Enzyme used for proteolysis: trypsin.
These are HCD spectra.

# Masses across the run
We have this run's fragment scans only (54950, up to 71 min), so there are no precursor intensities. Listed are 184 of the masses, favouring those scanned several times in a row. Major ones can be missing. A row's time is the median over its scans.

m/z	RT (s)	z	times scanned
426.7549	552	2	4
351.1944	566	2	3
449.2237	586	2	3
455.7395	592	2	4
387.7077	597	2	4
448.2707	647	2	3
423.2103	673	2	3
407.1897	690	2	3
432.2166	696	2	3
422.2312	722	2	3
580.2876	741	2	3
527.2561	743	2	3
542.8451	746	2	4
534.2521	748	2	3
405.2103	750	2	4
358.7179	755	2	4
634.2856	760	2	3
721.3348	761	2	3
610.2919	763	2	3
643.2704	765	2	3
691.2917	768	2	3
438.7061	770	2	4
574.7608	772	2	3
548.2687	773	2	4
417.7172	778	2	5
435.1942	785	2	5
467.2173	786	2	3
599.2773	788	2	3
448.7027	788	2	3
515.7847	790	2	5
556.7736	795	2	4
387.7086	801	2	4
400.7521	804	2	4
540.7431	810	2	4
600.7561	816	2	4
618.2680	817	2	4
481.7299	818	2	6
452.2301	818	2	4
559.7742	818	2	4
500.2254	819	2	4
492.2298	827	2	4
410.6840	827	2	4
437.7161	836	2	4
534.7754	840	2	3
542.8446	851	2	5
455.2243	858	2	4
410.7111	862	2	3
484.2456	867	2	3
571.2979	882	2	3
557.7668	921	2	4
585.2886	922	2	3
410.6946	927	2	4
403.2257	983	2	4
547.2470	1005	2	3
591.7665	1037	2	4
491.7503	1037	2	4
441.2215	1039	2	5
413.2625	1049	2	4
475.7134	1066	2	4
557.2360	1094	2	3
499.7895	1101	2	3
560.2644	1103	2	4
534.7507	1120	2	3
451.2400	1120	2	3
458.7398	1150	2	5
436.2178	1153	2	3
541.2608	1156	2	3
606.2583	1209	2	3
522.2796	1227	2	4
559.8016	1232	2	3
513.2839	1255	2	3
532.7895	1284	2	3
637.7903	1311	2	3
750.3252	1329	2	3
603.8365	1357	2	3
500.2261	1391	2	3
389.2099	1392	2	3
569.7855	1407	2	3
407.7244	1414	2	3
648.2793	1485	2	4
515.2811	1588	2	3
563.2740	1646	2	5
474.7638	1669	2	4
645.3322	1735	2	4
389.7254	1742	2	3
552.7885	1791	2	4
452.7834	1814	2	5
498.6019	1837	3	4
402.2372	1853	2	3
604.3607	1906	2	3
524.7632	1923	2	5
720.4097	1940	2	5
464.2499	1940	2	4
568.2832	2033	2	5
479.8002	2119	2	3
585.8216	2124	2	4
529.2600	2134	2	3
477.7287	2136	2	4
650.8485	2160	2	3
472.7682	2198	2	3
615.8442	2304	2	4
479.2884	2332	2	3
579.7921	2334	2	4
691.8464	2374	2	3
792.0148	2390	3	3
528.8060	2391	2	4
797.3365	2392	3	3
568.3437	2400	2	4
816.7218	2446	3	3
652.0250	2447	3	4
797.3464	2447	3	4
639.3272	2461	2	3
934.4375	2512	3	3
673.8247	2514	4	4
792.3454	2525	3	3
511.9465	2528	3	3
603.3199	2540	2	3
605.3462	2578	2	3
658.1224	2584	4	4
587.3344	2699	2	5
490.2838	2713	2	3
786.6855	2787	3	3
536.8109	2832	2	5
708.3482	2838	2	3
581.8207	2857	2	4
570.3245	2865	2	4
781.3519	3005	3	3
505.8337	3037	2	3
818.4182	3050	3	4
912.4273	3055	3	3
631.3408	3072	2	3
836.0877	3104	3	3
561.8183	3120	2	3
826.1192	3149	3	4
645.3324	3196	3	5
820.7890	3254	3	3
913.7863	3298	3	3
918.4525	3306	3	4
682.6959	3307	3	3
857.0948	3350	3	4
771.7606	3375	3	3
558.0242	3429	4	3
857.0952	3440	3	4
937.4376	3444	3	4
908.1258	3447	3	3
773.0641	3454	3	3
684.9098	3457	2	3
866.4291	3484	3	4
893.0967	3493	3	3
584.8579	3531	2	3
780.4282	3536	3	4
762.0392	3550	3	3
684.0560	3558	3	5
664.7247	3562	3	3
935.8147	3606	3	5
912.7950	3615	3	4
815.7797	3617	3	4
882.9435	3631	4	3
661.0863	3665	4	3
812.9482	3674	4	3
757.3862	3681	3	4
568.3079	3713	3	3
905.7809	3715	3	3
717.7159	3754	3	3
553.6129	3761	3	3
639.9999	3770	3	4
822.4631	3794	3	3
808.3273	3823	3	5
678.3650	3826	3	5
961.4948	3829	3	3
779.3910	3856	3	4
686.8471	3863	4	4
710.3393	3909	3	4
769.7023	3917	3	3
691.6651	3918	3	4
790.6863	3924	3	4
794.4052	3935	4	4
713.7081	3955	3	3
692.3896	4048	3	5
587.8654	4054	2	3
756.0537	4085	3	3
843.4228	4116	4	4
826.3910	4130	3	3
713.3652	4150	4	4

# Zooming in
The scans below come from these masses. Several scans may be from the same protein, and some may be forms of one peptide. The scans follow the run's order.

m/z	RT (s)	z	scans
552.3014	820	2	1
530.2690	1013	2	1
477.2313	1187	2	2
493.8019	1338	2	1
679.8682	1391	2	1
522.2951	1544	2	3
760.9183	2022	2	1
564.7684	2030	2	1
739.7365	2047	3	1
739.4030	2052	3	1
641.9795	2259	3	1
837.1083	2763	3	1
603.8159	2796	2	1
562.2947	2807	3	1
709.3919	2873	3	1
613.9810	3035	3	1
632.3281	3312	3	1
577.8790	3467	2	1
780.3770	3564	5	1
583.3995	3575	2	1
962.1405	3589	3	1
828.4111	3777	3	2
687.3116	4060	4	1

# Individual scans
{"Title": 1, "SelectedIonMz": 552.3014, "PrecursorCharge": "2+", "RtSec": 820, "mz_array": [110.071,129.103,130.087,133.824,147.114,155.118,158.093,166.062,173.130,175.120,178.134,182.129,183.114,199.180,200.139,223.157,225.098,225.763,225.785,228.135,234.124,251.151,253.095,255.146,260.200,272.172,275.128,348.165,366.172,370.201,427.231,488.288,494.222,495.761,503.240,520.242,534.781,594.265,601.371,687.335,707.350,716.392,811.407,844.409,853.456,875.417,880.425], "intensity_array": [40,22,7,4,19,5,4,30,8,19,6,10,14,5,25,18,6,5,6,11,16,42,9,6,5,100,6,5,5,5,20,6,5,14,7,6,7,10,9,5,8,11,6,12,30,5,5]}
Match: LHHDINNLK
Confidence: 75%
Could also be: IHHDINNLK, 20%
Marked peaks (best match): imm. H = 110.071, y1-H2O = 129.103, y1-NH3 = 130.087, y1 = 147.114, a2 = 223.157, b2 = 251.151, y2 = 260.200, b3-H2O = 370.201, y7++ = 427.231, y4 = 488.288, y8++ = 495.761, b4 = 503.240, y5 = 601.371, y6 = 716.392, b7 = 844.409, y7 = 853.456

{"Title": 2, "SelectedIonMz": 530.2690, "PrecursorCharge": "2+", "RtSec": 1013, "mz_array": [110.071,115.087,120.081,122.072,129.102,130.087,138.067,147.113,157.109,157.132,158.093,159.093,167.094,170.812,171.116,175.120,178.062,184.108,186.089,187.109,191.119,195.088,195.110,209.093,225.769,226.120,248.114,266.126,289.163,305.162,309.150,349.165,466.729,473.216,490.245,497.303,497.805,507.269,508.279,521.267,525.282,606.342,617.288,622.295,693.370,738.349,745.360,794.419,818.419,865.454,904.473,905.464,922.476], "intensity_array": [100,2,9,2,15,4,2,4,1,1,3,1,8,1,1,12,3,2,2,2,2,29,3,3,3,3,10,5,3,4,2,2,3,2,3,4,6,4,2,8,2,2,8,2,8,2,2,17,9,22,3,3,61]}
Match: HGATSVGQFR
Confidence: 99%
Marked peaks: imm. H = 110.071, imm. F = 120.081, y1-H2O = 157.109, y1-NH3 = 158.093, a2 = 167.094, y1 = 175.120, int. GQ = 186.089, int. SV = 187.109, b2 = 195.088, b3-H2O = 248.114, b3 = 266.126, y2-NH3 = 305.162, b4-H2O = 349.165, y4-NH3 = 490.245, y4 = 507.269, prec-H2O++ = 521.267, y5 = 606.342, y6 = 693.370, b8 = 738.349, y7 = 794.419, y8 = 865.454, y9-H2O = 904.473, y9 = 922.476

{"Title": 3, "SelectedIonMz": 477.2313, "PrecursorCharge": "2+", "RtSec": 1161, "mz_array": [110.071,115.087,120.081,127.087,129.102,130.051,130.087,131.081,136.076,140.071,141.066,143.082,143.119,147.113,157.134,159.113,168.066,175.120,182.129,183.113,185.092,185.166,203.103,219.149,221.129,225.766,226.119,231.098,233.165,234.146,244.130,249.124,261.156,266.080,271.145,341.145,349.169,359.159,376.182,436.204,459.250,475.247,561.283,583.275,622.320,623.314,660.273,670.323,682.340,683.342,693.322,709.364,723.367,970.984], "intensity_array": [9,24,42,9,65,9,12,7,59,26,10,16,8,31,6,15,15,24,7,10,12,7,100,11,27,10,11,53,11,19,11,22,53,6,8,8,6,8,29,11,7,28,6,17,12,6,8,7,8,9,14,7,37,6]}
Match: TETFVDNK
Confidence: 99%
Marked peaks: imm. F = 120.081, y1-H2O = 129.102, y1-NH3 = 130.087, y1 = 147.113, a2 = 203.103, int. TF-CO = 221.129, b2 = 231.098, y2-NH3 = 244.130, int. TF = 249.124, y2 = 261.156, y3-NH3 = 359.159, y3 = 376.182, y4 = 475.247, y5 = 622.320, y6 = 723.367

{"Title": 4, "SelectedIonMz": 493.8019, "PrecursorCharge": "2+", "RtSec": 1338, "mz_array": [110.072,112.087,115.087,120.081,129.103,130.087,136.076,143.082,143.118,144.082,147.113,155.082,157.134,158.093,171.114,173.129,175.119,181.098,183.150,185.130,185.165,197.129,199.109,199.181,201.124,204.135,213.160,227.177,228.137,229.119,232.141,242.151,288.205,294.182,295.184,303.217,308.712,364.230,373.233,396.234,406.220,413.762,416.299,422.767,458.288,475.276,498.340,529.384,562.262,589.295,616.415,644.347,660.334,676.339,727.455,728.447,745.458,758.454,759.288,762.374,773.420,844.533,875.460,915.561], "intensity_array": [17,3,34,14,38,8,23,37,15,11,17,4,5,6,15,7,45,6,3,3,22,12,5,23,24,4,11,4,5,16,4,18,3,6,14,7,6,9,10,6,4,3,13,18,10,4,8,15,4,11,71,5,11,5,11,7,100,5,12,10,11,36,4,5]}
Match: AAVESILKR
Confidence: 99%
Marked peaks: imm. R-NH3 = 112.087, a2 = 115.087, b2 = 143.082, int. AV-CO = 143.118, y1-NH3 = 158.093, int. AV = 171.114, int. SI-CO = 173.129, y1 = 175.119, int. IL-CO = 199.181, int. SI = 201.124, int. IL = 227.177, int. VE = 229.119, b3 = 242.151, y2 = 303.217, y5++ = 308.712, y6-H2O++ = 364.230, y6++ = 373.233, y7-H2O++ = 413.762, y3 = 416.299, y7++ = 422.767, y8++ = 458.288, y4 = 529.384, y5 = 616.415, y6-H2O = 727.455, y6 = 745.458, y7 = 844.533, y8 = 915.561

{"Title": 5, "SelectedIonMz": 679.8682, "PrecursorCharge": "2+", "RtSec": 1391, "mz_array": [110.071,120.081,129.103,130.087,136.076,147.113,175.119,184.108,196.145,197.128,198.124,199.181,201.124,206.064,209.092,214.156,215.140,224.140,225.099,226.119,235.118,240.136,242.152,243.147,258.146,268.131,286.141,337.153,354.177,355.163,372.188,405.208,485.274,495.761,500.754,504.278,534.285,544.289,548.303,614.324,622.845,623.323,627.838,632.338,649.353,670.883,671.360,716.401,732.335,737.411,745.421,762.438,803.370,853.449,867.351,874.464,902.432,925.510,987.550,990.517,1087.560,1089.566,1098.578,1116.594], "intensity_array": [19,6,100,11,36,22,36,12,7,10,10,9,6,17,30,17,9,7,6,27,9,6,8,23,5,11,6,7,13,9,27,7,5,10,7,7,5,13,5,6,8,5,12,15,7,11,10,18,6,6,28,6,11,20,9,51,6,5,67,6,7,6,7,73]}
Match: NKEIELQVTER
Confidence: 99%
Marked peaks: y1 = 175.119, int. VT = 201.124, int. LQ-CO = 214.156, b2-NH3 = 226.119, int. KE-H2O = 240.136, int. LQ = 242.152, b2 = 243.147, int. KE = 258.146, b3-H2O = 354.177, b3-NH3 = 355.163, b3 = 372.188, y3 = 405.208, b4 = 485.274, y4 = 504.278, b5 = 614.324, y10++ = 622.845, y5 = 632.338, prec-NH3++ = 671.360, y6 = 745.421, y7 = 874.464, y8 = 987.550, y9-H2O = 1098.578, y9 = 1116.594

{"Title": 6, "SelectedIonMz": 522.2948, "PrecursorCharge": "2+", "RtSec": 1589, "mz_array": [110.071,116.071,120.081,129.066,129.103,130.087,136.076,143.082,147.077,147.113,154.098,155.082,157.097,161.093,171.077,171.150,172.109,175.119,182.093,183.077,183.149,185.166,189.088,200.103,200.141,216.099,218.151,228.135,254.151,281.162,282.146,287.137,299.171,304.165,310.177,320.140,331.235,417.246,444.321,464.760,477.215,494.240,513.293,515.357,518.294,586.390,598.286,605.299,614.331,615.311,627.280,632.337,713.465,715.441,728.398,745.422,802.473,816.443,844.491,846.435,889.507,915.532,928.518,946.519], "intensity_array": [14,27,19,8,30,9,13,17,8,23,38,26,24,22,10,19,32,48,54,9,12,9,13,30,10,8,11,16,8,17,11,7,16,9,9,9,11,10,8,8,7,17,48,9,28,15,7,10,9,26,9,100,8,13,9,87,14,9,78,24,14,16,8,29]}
Match: QAVINTLER
Confidence: 99%
Marked peaks: a2 = 172.109, y1 = 175.119, b2-H2O = 182.093, b2-NH3 = 183.077, b2 = 200.103, int. IN-CO = 200.141, int. NT = 216.099, int. IN = 228.135, b3-H2O = 281.162, b3-NH3 = 282.146, y2-NH3 = 287.137, b3 = 299.171, y2 = 304.165, y3 = 417.246, prec-H2O++ = 513.293, y4 = 518.294, y5-H2O = 614.331, y5-NH3 = 615.311, y5 = 632.337, y6-NH3 = 728.398, y6 = 745.422, y7 = 844.491, y8 = 915.532

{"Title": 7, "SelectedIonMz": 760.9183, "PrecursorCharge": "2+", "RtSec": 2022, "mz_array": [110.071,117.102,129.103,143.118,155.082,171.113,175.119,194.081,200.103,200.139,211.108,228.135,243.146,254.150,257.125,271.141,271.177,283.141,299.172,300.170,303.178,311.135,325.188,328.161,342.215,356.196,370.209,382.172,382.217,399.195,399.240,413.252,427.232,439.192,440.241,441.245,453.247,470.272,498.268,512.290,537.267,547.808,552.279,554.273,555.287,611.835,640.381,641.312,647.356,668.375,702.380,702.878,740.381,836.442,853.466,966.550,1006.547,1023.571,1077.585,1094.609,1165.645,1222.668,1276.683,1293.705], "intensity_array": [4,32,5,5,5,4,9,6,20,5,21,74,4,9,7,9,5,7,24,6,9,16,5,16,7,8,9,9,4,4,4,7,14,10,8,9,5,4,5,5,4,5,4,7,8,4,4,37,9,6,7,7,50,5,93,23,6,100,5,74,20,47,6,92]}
Match: VQAGAAGIIVSNHGAR
Confidence: 99%
Marked peaks: imm. H = 110.071, int. GI-CO = 143.118, int. GI = 171.113, y1 = 175.119, int. QA = 200.103, a2 = 200.139, b2-NH3 = 211.108, b2 = 228.135, int. QAG = 257.125, int. AGAA = 271.141, a3 = 271.177, b3 = 299.172, y3 = 303.178, int. QAGA = 328.161, b4 = 356.196, b5 = 427.232, y4 = 440.241, a6 = 470.272, b6 = 498.268, y10++ = 512.290, y11++ = 547.808, b7 = 555.287, y13++ = 611.835, a8 = 640.381, y6 = 641.312, y14++ = 647.356, b8 = 668.375, y15-H2O++ = 702.380, y15-NH3++ = 702.878, y7 = 740.381, y8-NH3 = 836.442, y8 = 853.466, y9 = 966.550, y10-NH3 = 1006.547, y10 = 1023.571, y11-NH3 = 1077.585, y11 = 1094.609, y12 = 1165.645, y13 = 1222.668, y14-NH3 = 1276.683, y14 = 1293.705

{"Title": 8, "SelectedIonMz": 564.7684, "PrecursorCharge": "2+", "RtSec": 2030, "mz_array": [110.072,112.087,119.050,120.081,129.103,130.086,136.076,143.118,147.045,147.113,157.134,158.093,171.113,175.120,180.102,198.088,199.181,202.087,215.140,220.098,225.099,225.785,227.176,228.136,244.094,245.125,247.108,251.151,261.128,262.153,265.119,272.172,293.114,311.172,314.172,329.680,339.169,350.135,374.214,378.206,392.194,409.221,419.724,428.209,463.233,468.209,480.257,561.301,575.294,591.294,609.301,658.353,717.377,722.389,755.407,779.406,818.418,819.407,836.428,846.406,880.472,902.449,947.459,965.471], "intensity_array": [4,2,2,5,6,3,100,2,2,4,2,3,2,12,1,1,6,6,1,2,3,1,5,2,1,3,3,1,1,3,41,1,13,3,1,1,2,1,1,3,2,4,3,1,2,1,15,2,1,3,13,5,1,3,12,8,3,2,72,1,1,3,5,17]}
Match: YEGGLEAFSR
Confidence: 99%
Marked peaks: imm. R-NH3 = 112.087, imm. F = 120.081, imm. Y = 136.076, int. GL-CO = 143.118, y1-NH3 = 158.093, int. GL = 171.113, y1 = 175.120, int. GGL = 228.136, int. EGG = 244.094, y2-NH3 = 245.125, y2 = 262.153, a2 = 265.119, b2 = 293.114, int. LEA = 314.172, b3 = 350.135, y3-NH3 = 392.194, y3 = 409.221, y4-NH3 = 463.233, y4 = 480.257, y5-H2O = 591.294, y5 = 609.301, y6 = 722.389, y7 = 779.406, y8-H2O = 818.418, y8-NH3 = 819.407, y8 = 836.428, y9-H2O = 947.459, y9 = 965.471

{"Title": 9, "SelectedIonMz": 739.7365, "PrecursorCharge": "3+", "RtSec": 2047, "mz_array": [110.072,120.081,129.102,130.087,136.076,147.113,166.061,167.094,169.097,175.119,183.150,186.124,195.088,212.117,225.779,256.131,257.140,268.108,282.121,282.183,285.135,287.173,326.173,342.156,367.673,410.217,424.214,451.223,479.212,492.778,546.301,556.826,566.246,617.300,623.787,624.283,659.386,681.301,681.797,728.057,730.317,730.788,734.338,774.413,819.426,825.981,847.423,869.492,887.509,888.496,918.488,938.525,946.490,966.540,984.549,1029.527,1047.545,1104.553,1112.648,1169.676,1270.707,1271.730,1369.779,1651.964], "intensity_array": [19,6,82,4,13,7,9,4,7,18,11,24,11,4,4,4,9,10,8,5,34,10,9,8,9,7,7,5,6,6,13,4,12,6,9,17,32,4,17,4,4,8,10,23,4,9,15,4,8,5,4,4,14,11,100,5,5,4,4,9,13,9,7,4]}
Match: FHGHSPAIVTGKPIDLGGSLGR at M+1
Confidence: 99%
Marked peaks: imm. H = 110.072, imm. F = 120.081, int. HG-CO = 167.094, int. PA = 169.097, y1 = 175.119, int. GK = 186.124, int. HG = 195.088, int. SPA = 256.131, a2 = 257.140, int. GHS = 282.121, int. PAI = 282.183, b2 = 285.135, int. TGK = 287.173, int. PID = 326.173, b3 = 342.156, b7++ = 367.673, b8++ = 424.214, a4 = 451.223, b4 = 479.212, y10++ = 492.778, y6 = 546.301, y11++ = 556.826, b5 = 566.246, y7 = 659.386, b7 = 734.338, y8 = 774.413, a8 = 819.426, y17++ = 825.981, b8 = 847.423, y18++ = 869.492, b9 = 946.490, y20++ = 966.540, y10 = 984.549, b10-H2O = 1029.527, b10 = 1047.545, b11 = 1104.553, y11 = 1112.648, y12 = 1169.676, y13 = 1270.707, y14 = 1369.779

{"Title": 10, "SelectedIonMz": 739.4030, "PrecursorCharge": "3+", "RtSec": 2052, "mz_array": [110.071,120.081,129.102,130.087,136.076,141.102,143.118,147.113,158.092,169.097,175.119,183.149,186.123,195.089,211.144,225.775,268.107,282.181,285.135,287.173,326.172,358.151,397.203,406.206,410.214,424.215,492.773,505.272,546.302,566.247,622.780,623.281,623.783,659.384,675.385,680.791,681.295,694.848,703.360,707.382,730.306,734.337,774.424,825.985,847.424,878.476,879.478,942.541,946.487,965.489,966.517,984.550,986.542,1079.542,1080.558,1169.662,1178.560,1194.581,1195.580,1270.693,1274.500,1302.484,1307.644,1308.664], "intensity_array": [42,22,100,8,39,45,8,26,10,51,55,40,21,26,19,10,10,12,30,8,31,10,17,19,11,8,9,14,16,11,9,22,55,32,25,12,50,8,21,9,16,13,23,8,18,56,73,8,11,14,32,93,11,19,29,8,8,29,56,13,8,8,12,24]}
Match: FHGHSPAIVTGKPIDLGGSLGR
Confidence: 99%
Marked peaks: imm. H = 110.071, imm. F = 120.081, y1-NH3 = 158.092, y1 = 175.119, int. PAI = 282.181, b2 = 285.135, int. TGK = 287.173, int. PID = 326.172, b8++ = 424.215, y10++ = 492.773, y6 = 546.302, b5 = 566.247, y7 = 659.384, b7 = 734.337, y8 = 774.424, y17++ = 825.985, b8 = 847.424, b9 = 946.487, y10 = 984.550, y12 = 1169.662, y13 = 1270.693

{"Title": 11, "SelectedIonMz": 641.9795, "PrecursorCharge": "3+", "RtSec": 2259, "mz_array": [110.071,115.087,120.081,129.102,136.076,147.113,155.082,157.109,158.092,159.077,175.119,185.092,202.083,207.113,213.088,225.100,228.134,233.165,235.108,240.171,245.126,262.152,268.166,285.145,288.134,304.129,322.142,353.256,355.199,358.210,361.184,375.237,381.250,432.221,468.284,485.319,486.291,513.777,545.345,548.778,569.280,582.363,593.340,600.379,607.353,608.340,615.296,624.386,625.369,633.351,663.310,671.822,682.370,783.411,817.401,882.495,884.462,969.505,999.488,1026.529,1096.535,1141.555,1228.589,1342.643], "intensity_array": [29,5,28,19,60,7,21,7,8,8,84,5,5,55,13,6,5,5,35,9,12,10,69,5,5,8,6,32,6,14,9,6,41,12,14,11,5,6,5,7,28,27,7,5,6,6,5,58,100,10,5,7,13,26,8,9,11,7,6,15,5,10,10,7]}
Match: YASFLNSDGSVTIHAGER
Confidence: 75%
Could also be: another sequence or form, 25%
Marked peaks: imm. H = 110.071, imm. F = 120.081, imm. Y = 136.076, y1-H2O = 157.109, y1-NH3 = 158.092, int. AS = 159.077, y1 = 175.119, int. NS = 202.083, a2 = 207.113, int. LN = 228.134, b2 = 235.108, y5++ = 285.145, b3-H2O = 304.129, b3 = 322.142, y3 = 361.184, y4 = 432.221, y10++ = 513.777, y5 = 569.280, y13-NH3++ = 663.310, y13++ = 671.822, y6 = 682.370, y7 = 783.411, y8 = 882.495, y9 = 969.505, y10 = 1026.529, y11 = 1141.555, y12 = 1228.589, y13 = 1342.643

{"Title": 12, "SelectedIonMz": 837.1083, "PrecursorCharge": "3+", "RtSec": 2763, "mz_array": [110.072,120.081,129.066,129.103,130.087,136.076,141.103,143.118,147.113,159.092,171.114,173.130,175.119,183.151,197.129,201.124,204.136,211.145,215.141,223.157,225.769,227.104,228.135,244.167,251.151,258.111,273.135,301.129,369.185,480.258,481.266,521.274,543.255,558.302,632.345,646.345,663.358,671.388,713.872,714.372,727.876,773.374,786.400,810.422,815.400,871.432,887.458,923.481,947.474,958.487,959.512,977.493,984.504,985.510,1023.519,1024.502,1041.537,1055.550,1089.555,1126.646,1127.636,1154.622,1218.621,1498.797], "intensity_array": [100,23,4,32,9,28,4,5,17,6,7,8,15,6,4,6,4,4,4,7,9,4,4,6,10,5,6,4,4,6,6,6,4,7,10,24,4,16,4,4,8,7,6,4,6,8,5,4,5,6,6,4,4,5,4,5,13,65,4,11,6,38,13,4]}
Match: RPDLEPYIGLHYPATDIPQASR
Confidence: 90%
Marked peaks: imm. H = 110.072, imm. Y = 136.076, int. IG-CO = 143.118, int. IG = 171.114, y1 = 175.119, int. IP-CO = 183.151, int. IP = 211.145, int. LH-CO = 223.157, int. EP = 227.104, int. LH = 251.151, int. HY-CO = 273.135, int. HY = 301.129, b3 = 369.185, b9++ = 521.274, y5 = 558.302, b11++ = 646.345, y6 = 671.388, y19+++ = 714.372, b12++ = 727.876, b7 = 871.432, y8 = 887.458, y9 = 958.487, b8 = 984.504, b8 iso1 = 985.510, b9-H2O = 1023.519, b9-NH3 = 1024.502, b9 = 1041.537, y10 = 1055.550, b10 = 1154.622, y11 = 1218.621

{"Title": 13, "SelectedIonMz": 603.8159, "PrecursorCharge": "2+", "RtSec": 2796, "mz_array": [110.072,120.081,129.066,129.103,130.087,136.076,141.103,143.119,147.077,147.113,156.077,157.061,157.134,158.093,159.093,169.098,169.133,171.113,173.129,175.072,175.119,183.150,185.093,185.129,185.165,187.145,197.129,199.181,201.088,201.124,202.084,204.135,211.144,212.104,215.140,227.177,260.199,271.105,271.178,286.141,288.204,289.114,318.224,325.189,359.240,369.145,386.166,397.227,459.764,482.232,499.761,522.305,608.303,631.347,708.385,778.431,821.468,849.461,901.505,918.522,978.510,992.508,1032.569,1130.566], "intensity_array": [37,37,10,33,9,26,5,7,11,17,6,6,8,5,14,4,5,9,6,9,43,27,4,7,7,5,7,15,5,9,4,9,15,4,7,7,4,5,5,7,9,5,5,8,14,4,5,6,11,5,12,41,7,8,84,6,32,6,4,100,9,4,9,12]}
Match: SSNPLWYAIR
Confidence: 99%
Marked peaks: imm. Y = 136.076, a2 = 147.077, b2-H2O = 157.061, int. AI-CO = 157.134, y1-NH3 = 158.093, imm. W = 159.093, b2 = 175.072, y1 = 175.119, int. PL-CO = 183.150, int. AI = 185.129, int. SN = 202.084, int. PL = 211.144, int. NP = 212.104, b3-H2O = 271.105, y2-NH3 = 271.178, y2 = 288.204, b3 = 289.114, int. NPL = 325.189, y3 = 359.240, b4-NH3 = 369.145, b4 = 386.166, int. PLW = 397.227, y7++ = 459.764, b5-NH3 = 482.232, y4 = 522.305, y5 = 708.385, y6 = 821.468, y7-NH3 = 901.505, y7 = 918.522, y8 = 1032.569

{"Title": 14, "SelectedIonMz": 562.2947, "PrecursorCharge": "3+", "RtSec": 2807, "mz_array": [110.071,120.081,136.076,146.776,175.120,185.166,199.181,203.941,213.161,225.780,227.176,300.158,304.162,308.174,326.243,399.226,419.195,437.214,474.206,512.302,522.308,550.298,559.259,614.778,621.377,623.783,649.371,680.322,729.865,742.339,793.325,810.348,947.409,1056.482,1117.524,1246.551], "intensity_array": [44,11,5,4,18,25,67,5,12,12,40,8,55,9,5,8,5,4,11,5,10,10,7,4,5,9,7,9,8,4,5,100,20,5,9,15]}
Match: ILVIEGLHPMYDER
Confidence: 85%
Could also be: ILVIEGLHPM[Oxidation]FDER, 5%
Marked peaks (best match): imm. H = 110.071, imm. Y = 136.076, y1 = 175.120, int. LV-CO = 185.166, a2 = 199.181, int. LV = 213.161, b2 = 227.176, int. IEG = 300.158, y2 = 304.162, int. GLH = 308.174, b3 = 326.243, int. VIEG = 399.226, y3 = 419.195, int. EGLH = 437.214, y7++ = 474.206, y9++ = 559.259, y10-H2O++ = 614.778, y10++ = 623.783, y11++ = 680.322, y12++ = 729.865, y6-NH3 = 793.325, y6 = 810.348, y7 = 947.409, y9 = 1117.524, y10 = 1246.551

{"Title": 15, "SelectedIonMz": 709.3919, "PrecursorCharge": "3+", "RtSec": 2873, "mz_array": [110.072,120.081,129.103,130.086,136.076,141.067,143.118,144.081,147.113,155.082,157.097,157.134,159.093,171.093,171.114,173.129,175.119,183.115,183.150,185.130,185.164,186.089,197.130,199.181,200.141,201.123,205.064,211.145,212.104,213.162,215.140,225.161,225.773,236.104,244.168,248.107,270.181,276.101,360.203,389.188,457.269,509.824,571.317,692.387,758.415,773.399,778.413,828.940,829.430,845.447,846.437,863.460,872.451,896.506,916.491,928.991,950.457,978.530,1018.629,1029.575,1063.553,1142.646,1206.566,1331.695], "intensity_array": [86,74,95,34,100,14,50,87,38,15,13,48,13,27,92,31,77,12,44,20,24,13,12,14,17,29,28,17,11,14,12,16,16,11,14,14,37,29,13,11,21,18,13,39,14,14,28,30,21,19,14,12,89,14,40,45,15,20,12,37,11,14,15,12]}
Match: VAVLSTGDELVEPTVGRLDR
Confidence: 90%
Marked peaks: a2 = 143.118, b2 = 171.114, y1 = 175.119, b3 = 270.181, y8++ = 457.269, y10++ = 571.317, y12++ = 692.387, y14++ = 778.413, y15++ = 828.940, y16-H2O++ = 863.460, b9 = 872.451, y8-NH3 = 896.506, y17++ = 928.991, y18++ = 978.530

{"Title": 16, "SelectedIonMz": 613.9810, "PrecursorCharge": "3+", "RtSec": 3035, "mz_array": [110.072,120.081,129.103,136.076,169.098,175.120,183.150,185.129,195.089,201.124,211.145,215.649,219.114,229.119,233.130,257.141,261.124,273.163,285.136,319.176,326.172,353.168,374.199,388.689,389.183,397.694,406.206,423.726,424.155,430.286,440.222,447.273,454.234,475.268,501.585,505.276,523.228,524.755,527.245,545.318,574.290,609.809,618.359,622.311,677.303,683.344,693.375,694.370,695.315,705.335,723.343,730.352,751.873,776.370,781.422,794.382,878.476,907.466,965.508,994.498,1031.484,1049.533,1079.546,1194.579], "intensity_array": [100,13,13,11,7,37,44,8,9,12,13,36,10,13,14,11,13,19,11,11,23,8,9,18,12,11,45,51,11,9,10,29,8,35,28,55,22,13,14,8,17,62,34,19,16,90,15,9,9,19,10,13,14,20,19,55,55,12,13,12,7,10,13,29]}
Match: [Gln->pyro-Glu]-QLLHFAVSDVSDDVRR
Confidence: 99%
Protein: 26S proteasome non-ATPase regulatory subunit 1 homolog (CAMPLR22A2D_LOCUS4300, A0A7H4LM40)
Marked peaks: imm. H = 110.072, imm. F = 120.081, y1 = 175.120, y3++ = 215.649, y4++ = 273.163, y7++ = 423.726, y3 = 430.286, a4 = 447.273, b4 = 475.268, y13+++ = 501.585, y9++ = 524.755, y4 = 545.318, y10++ = 574.290, y11++ = 609.809, y12++ = 683.344, b6 = 693.375, y6-NH3 = 730.352, y13++ = 751.873, b9 = 994.498, y9-NH3 = 1031.484

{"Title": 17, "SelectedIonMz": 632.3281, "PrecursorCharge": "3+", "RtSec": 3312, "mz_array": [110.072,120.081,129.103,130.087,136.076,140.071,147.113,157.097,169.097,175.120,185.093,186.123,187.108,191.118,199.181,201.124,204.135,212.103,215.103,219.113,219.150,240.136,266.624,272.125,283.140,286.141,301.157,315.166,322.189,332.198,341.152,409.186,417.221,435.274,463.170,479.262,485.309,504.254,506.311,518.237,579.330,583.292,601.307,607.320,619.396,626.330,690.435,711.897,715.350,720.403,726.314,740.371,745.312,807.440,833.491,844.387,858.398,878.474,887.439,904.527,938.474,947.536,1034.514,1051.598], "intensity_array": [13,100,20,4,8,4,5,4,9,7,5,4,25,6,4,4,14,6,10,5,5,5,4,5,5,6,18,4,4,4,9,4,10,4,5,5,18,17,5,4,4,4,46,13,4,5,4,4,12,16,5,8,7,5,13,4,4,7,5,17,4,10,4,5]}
Match: DVALAHILAFENPSANGR
Confidence: 99%
Marked peaks: imm. H = 110.072, imm. F = 120.081, int. PS-CO = 157.097, y1 = 175.120, int. PS = 185.093, a2 = 187.108, int. AF-CO = 191.118, int. NP = 212.103, b2 = 215.103, int. AF = 219.113, b3 = 286.141, y6++ = 301.157, int. LAH = 322.189, int. LAF = 332.198, y4 = 417.221, int. LAHI = 435.274, y5 = 504.254, a6 = 579.330, y6-H2O = 583.292, y6 = 601.307, b6 = 607.320, prec-H2O+++ = 626.330, y7 = 715.350, b7 = 720.403, y14-NH3++ = 740.371, b8 = 833.491, y8 = 844.387, b9 = 904.527, b10 = 1051.598

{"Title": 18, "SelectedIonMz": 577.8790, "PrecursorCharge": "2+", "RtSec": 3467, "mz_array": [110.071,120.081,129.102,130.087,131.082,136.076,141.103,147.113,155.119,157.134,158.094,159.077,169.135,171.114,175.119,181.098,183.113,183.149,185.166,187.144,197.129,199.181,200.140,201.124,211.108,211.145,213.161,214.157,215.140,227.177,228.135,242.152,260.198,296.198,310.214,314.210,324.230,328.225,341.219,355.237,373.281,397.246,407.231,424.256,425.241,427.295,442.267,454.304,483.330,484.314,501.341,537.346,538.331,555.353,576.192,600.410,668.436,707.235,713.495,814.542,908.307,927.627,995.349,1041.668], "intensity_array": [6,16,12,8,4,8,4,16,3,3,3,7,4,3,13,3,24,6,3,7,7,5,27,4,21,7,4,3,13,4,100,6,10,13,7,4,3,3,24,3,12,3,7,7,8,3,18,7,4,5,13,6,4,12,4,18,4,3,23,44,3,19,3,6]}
Match: LNITLVQILK
Confidence: 99%
Marked peaks: y1-H2O = 129.102, y1-NH3 = 130.087, y1 = 147.113, int. LV-CO = 185.166, int. IT-CO = 187.144, int. IT-H2O = 197.129, int. IL-CO = 199.181, a2 = 200.140, b2-NH3 = 211.108, int. LV = 213.161, int. QI-CO = 214.157, int. IT = 215.140, int. IL = 227.177, b2 = 228.135, int. QI = 242.152, y2 = 260.198, int. TLV-H2O = 296.198, int. ITL-H2O = 310.214, int. TLV = 314.210, int. ITL = 328.225, b3 = 341.219, int. QIL = 355.237, y3 = 373.281, b4-H2O = 424.256, b4-NH3 = 425.241, int. ITLV = 427.295, b4 = 442.267, int. LVQI = 454.304, y4-H2O = 483.330, y4-NH3 = 484.314, y4 = 501.341, b5-H2O = 537.346, b5 = 555.353, y5 = 600.410, y6 = 713.495, y7 = 814.542, y8 = 927.627, y9 = 1041.668

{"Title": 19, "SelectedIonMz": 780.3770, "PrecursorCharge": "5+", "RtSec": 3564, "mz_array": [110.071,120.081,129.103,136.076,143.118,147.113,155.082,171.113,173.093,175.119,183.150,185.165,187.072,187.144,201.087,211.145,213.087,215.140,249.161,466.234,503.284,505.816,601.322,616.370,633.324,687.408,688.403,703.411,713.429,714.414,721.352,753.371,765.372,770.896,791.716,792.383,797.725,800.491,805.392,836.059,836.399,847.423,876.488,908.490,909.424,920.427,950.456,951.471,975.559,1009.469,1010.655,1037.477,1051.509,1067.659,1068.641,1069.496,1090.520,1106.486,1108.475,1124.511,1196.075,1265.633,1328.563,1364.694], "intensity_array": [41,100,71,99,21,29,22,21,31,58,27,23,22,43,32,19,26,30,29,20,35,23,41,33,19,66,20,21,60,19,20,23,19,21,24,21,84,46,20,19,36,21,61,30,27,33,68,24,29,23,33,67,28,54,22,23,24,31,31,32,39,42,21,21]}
Match: VSAETASEFGELVADPDTNELLHYTEKPETFVSDR at M+1
Confidence: 60%
Could also be: another sequence or form, 40%
Marked peaks: imm. H = 110.071, imm. F = 120.081, imm. Y = 136.076, y1 = 175.119, y19+++ = 765.372, y20+++ = 797.725, y21+++ = 836.059, y21+++ iso1 = 836.399, y8 = 950.456, b11 = 1108.475, y20++ = 1196.075

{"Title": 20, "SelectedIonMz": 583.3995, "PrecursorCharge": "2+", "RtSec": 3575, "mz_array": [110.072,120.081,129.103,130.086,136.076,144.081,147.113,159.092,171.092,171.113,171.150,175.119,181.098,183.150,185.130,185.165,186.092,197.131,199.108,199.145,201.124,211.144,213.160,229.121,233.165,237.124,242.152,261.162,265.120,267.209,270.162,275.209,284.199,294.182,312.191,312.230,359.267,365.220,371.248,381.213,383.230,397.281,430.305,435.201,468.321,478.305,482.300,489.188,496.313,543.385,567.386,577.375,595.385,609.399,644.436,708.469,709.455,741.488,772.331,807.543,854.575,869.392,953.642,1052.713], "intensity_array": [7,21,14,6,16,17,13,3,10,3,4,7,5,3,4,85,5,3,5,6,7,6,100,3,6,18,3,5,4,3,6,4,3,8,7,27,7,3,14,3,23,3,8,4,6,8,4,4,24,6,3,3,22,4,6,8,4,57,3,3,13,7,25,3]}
Match: IVVLPTLALVK
Confidence: 99%
Marked peaks: y1-H2O = 129.103, y1-NH3 = 130.086, y1 = 147.113, int. PT-CO = 171.113, int. VV-CO = 171.150, int. PT-H2O = 181.098, int. LP-CO = 183.150, int. LA = 185.130, a2 = 185.165, int. PT = 199.108, int. VV = 199.145, int. LP = 211.144, b2 = 213.160, int. ALV = 284.199, int. LPT-H2O = 294.182, int. LPT = 312.191, b3 = 312.230, y3 = 359.267, y7++ = 371.248, int. PTLA = 383.230, int. LALV = 397.281, y4 = 430.305, y9-H2O++ = 468.321, int. PTLAL = 496.313, y5 = 543.385, int. PTLALV = 595.385, y6 = 644.436, y7 = 741.488, b8 = 807.543, y8 = 854.575, y9 = 953.642, y10 = 1052.713

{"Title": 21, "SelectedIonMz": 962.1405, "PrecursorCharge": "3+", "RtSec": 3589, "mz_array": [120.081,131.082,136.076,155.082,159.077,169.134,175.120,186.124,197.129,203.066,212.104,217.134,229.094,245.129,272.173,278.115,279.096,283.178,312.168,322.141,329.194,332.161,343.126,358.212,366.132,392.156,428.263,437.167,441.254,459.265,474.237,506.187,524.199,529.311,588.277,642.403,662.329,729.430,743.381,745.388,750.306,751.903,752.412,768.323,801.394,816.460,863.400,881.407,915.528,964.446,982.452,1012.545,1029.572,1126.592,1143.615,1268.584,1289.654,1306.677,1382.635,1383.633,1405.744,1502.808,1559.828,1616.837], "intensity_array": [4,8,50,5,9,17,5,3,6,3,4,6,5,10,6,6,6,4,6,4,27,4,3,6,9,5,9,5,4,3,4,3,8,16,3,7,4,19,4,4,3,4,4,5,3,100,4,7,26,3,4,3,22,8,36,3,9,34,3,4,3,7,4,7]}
Match: SAYDSPFLTTNAGGPVYNNVSSLTVGPR
Confidence: 99%
Marked peaks: imm. F = 120.081, a2 = 131.082, imm. Y = 136.076, int. GP = 155.082, b2 = 159.077, int. PV-CO = 169.134, y1 = 175.120, int. PV = 197.129, int. DS = 203.066, int. GGP = 212.104, int. PF-CO = 217.134, int. NN = 229.094, int. PF = 245.129, y2 = 272.173, int. YN = 278.115, int. YD = 279.096, y3-NH3 = 312.168, b3 = 322.141, y3 = 329.194, int. SPF = 332.161, int. PFL = 358.212, int. YDS = 366.132, int. YNN = 392.156, y4 = 428.263, b4 = 437.167, int. PVYN = 474.237, b5-H2O = 506.187, b5 = 524.199, y5 = 529.311, int. PVYNN = 588.277, y7 = 729.430, b7-H2O = 750.306, y14++ = 751.903, b7 = 768.323, y8 = 816.460, b8-H2O = 863.400, b8 = 881.407, y9 = 915.528, b9-H2O = 964.446, b9 = 982.452, y10-NH3 = 1012.545, y10 = 1029.572, y11-NH3 = 1126.592, y11 = 1143.615, b12 = 1268.584, y12-NH3 = 1289.654, y12 = 1306.677, b14 = 1382.635, b14 iso1 = 1383.633, y13 = 1405.744, y14 = 1502.808, y15 = 1559.828, y16 = 1616.837

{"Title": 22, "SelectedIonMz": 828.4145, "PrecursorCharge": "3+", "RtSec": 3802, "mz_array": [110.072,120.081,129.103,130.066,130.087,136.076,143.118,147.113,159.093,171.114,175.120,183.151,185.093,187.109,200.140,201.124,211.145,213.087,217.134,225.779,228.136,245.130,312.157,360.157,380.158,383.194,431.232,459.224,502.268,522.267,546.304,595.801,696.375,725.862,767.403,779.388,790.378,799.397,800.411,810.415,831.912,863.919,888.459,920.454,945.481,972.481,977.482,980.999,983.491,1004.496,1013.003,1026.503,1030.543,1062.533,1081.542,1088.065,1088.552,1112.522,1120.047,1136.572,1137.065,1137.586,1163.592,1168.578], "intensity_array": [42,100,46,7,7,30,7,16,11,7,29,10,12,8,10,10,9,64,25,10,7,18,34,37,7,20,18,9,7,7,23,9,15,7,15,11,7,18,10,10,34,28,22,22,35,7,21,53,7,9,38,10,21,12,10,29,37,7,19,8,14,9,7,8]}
Match: FPDVANLEFLM[Oxidation]FPREDQVSGR
Confidence: 90%
Marked peaks: imm. F = 120.081, y1 = 175.120, a2 = 217.134, b2 = 245.130, int. PDV = 312.157, b3 = 360.157, int. PDVA = 383.194, a4 = 431.232, b4 = 459.224, y9++ = 522.267, y5 = 546.304, y10++ = 595.801, y12++ = 725.862, y20+++ = 779.388, y7 = 790.378, y13++ = 799.397, y14++ = 863.919, y15-CH4SO++ = 888.459, y15++ = 920.454, y16-CH4SO++ = 945.481, y16++ = 977.482, y17-CH4SO++ = 980.999, y17-NH3++ = 1004.496, y17++ = 1013.003, y9-NH3 = 1026.503, y18-CH4SO++ = 1030.543, y18++ = 1062.533, y19++ = 1120.047, y20-CH4SO++ = 1136.572, y20-CH4SO++ iso1 = 1137.065, y20++ = 1168.578

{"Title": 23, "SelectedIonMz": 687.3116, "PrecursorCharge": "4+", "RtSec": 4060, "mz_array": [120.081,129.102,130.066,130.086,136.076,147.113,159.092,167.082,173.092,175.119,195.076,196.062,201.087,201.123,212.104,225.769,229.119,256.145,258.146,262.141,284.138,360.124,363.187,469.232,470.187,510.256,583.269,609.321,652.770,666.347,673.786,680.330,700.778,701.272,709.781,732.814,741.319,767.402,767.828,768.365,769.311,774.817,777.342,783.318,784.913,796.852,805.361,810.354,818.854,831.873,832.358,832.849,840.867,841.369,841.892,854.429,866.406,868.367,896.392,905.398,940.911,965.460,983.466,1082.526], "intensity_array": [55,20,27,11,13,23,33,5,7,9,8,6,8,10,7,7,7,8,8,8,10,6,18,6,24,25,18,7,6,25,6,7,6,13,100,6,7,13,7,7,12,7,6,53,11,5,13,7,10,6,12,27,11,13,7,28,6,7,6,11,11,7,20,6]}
Match: NPEEIPWAEAGADFVVESTGVFTDK, carrying a calcium ion in place of two protons (+37.947 Da) at an undetermined site
Confidence: 90%
Marked peaks: imm. F = 120.081, y1-H2O = 129.102, y1-NH3 = 130.086, y1 = 147.113, imm. W = 159.092, y3-H2O++ = 173.092, b2-NH3 = 195.076, int. AE = 201.087, int. VE-CO = 201.123, b2 = 212.104, int. VE = 229.119, int. PW-CO = 256.145, int. TGV = 258.146, y2 = 262.141, int. PW = 284.138, y3 = 363.187, int. PEEI = 469.232, b4 = 470.187, y4 = 510.256, b5 = 583.269, y5 = 609.321, y6 = 666.347, b6 = 680.330, y13-NH3++ = 732.814, y13++ = 741.319, y7 = 767.402, y14-H2O++ = 767.828, y15-NH3++ = 796.852, y15++ = 805.361, y16-H2O++ = 831.873, y16-NH3++ = 832.358, y16++ = 840.867, y16++ iso1 = 841.369, y8 = 854.429, b7 = 866.406, y17-H2O++ = 896.392, y17++ = 905.398, y18++ = 940.911, y9-H2O = 965.460, y9 = 983.466, y10 = 1082.526

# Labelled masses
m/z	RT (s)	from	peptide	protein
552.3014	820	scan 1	LHHDINNLK (I or L uncertain)	-
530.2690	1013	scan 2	HGATSVGQFR	-
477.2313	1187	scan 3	TETFVDNK	-
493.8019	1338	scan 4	AAVESILKR	-
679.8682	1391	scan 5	NKEIELQVTER	-
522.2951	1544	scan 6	QAVINTLER	-
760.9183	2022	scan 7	VQAGAAGIIVSNHGAR	-
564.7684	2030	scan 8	YEGGLEAFSR	-
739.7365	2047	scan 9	FHGHSPAIVTGKPIDLGGSLGR at M+1	-
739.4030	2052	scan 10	FHGHSPAIVTGKPIDLGGSLGR	-
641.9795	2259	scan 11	YASFLNSDGSVTIHAGER (uncertain)	-
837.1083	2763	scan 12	RPDLEPYIGLHYPATDIPQASR	-
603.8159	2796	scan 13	SSNPLWYAIR	-
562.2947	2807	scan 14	ILVIEGLHPMYDER (modification uncertain)	-
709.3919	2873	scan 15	VAVLSTGDELVEPTVGRLDR	-
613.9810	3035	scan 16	[Gln->pyro-Glu]-QLLHFAVSDVSDDVRR	26S proteasome non-ATPase regulatory subunit 1 homolog (A0A7H4LM40)
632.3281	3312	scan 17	DVALAHILAFENPSANGR	-
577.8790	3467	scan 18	LNITLVQILK	-
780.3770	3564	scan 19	VSAETASEFGELVADPDTNELLHYTEKPETFVSDR at M+1 (uncertain)	-
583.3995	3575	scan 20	IVVLPTLALVK	-
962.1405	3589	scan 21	SAYDSPFLTTNAGGPVYNNVSSLTVGPR	-
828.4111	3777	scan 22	FPDVANLEFLM[Oxidation]FPREDQVSGR	-
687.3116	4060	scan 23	NPEEIPWAEAGADFVVESTGVFTDK with a calcium ion in place of two protons (+37.947 Da); the site is not settled	-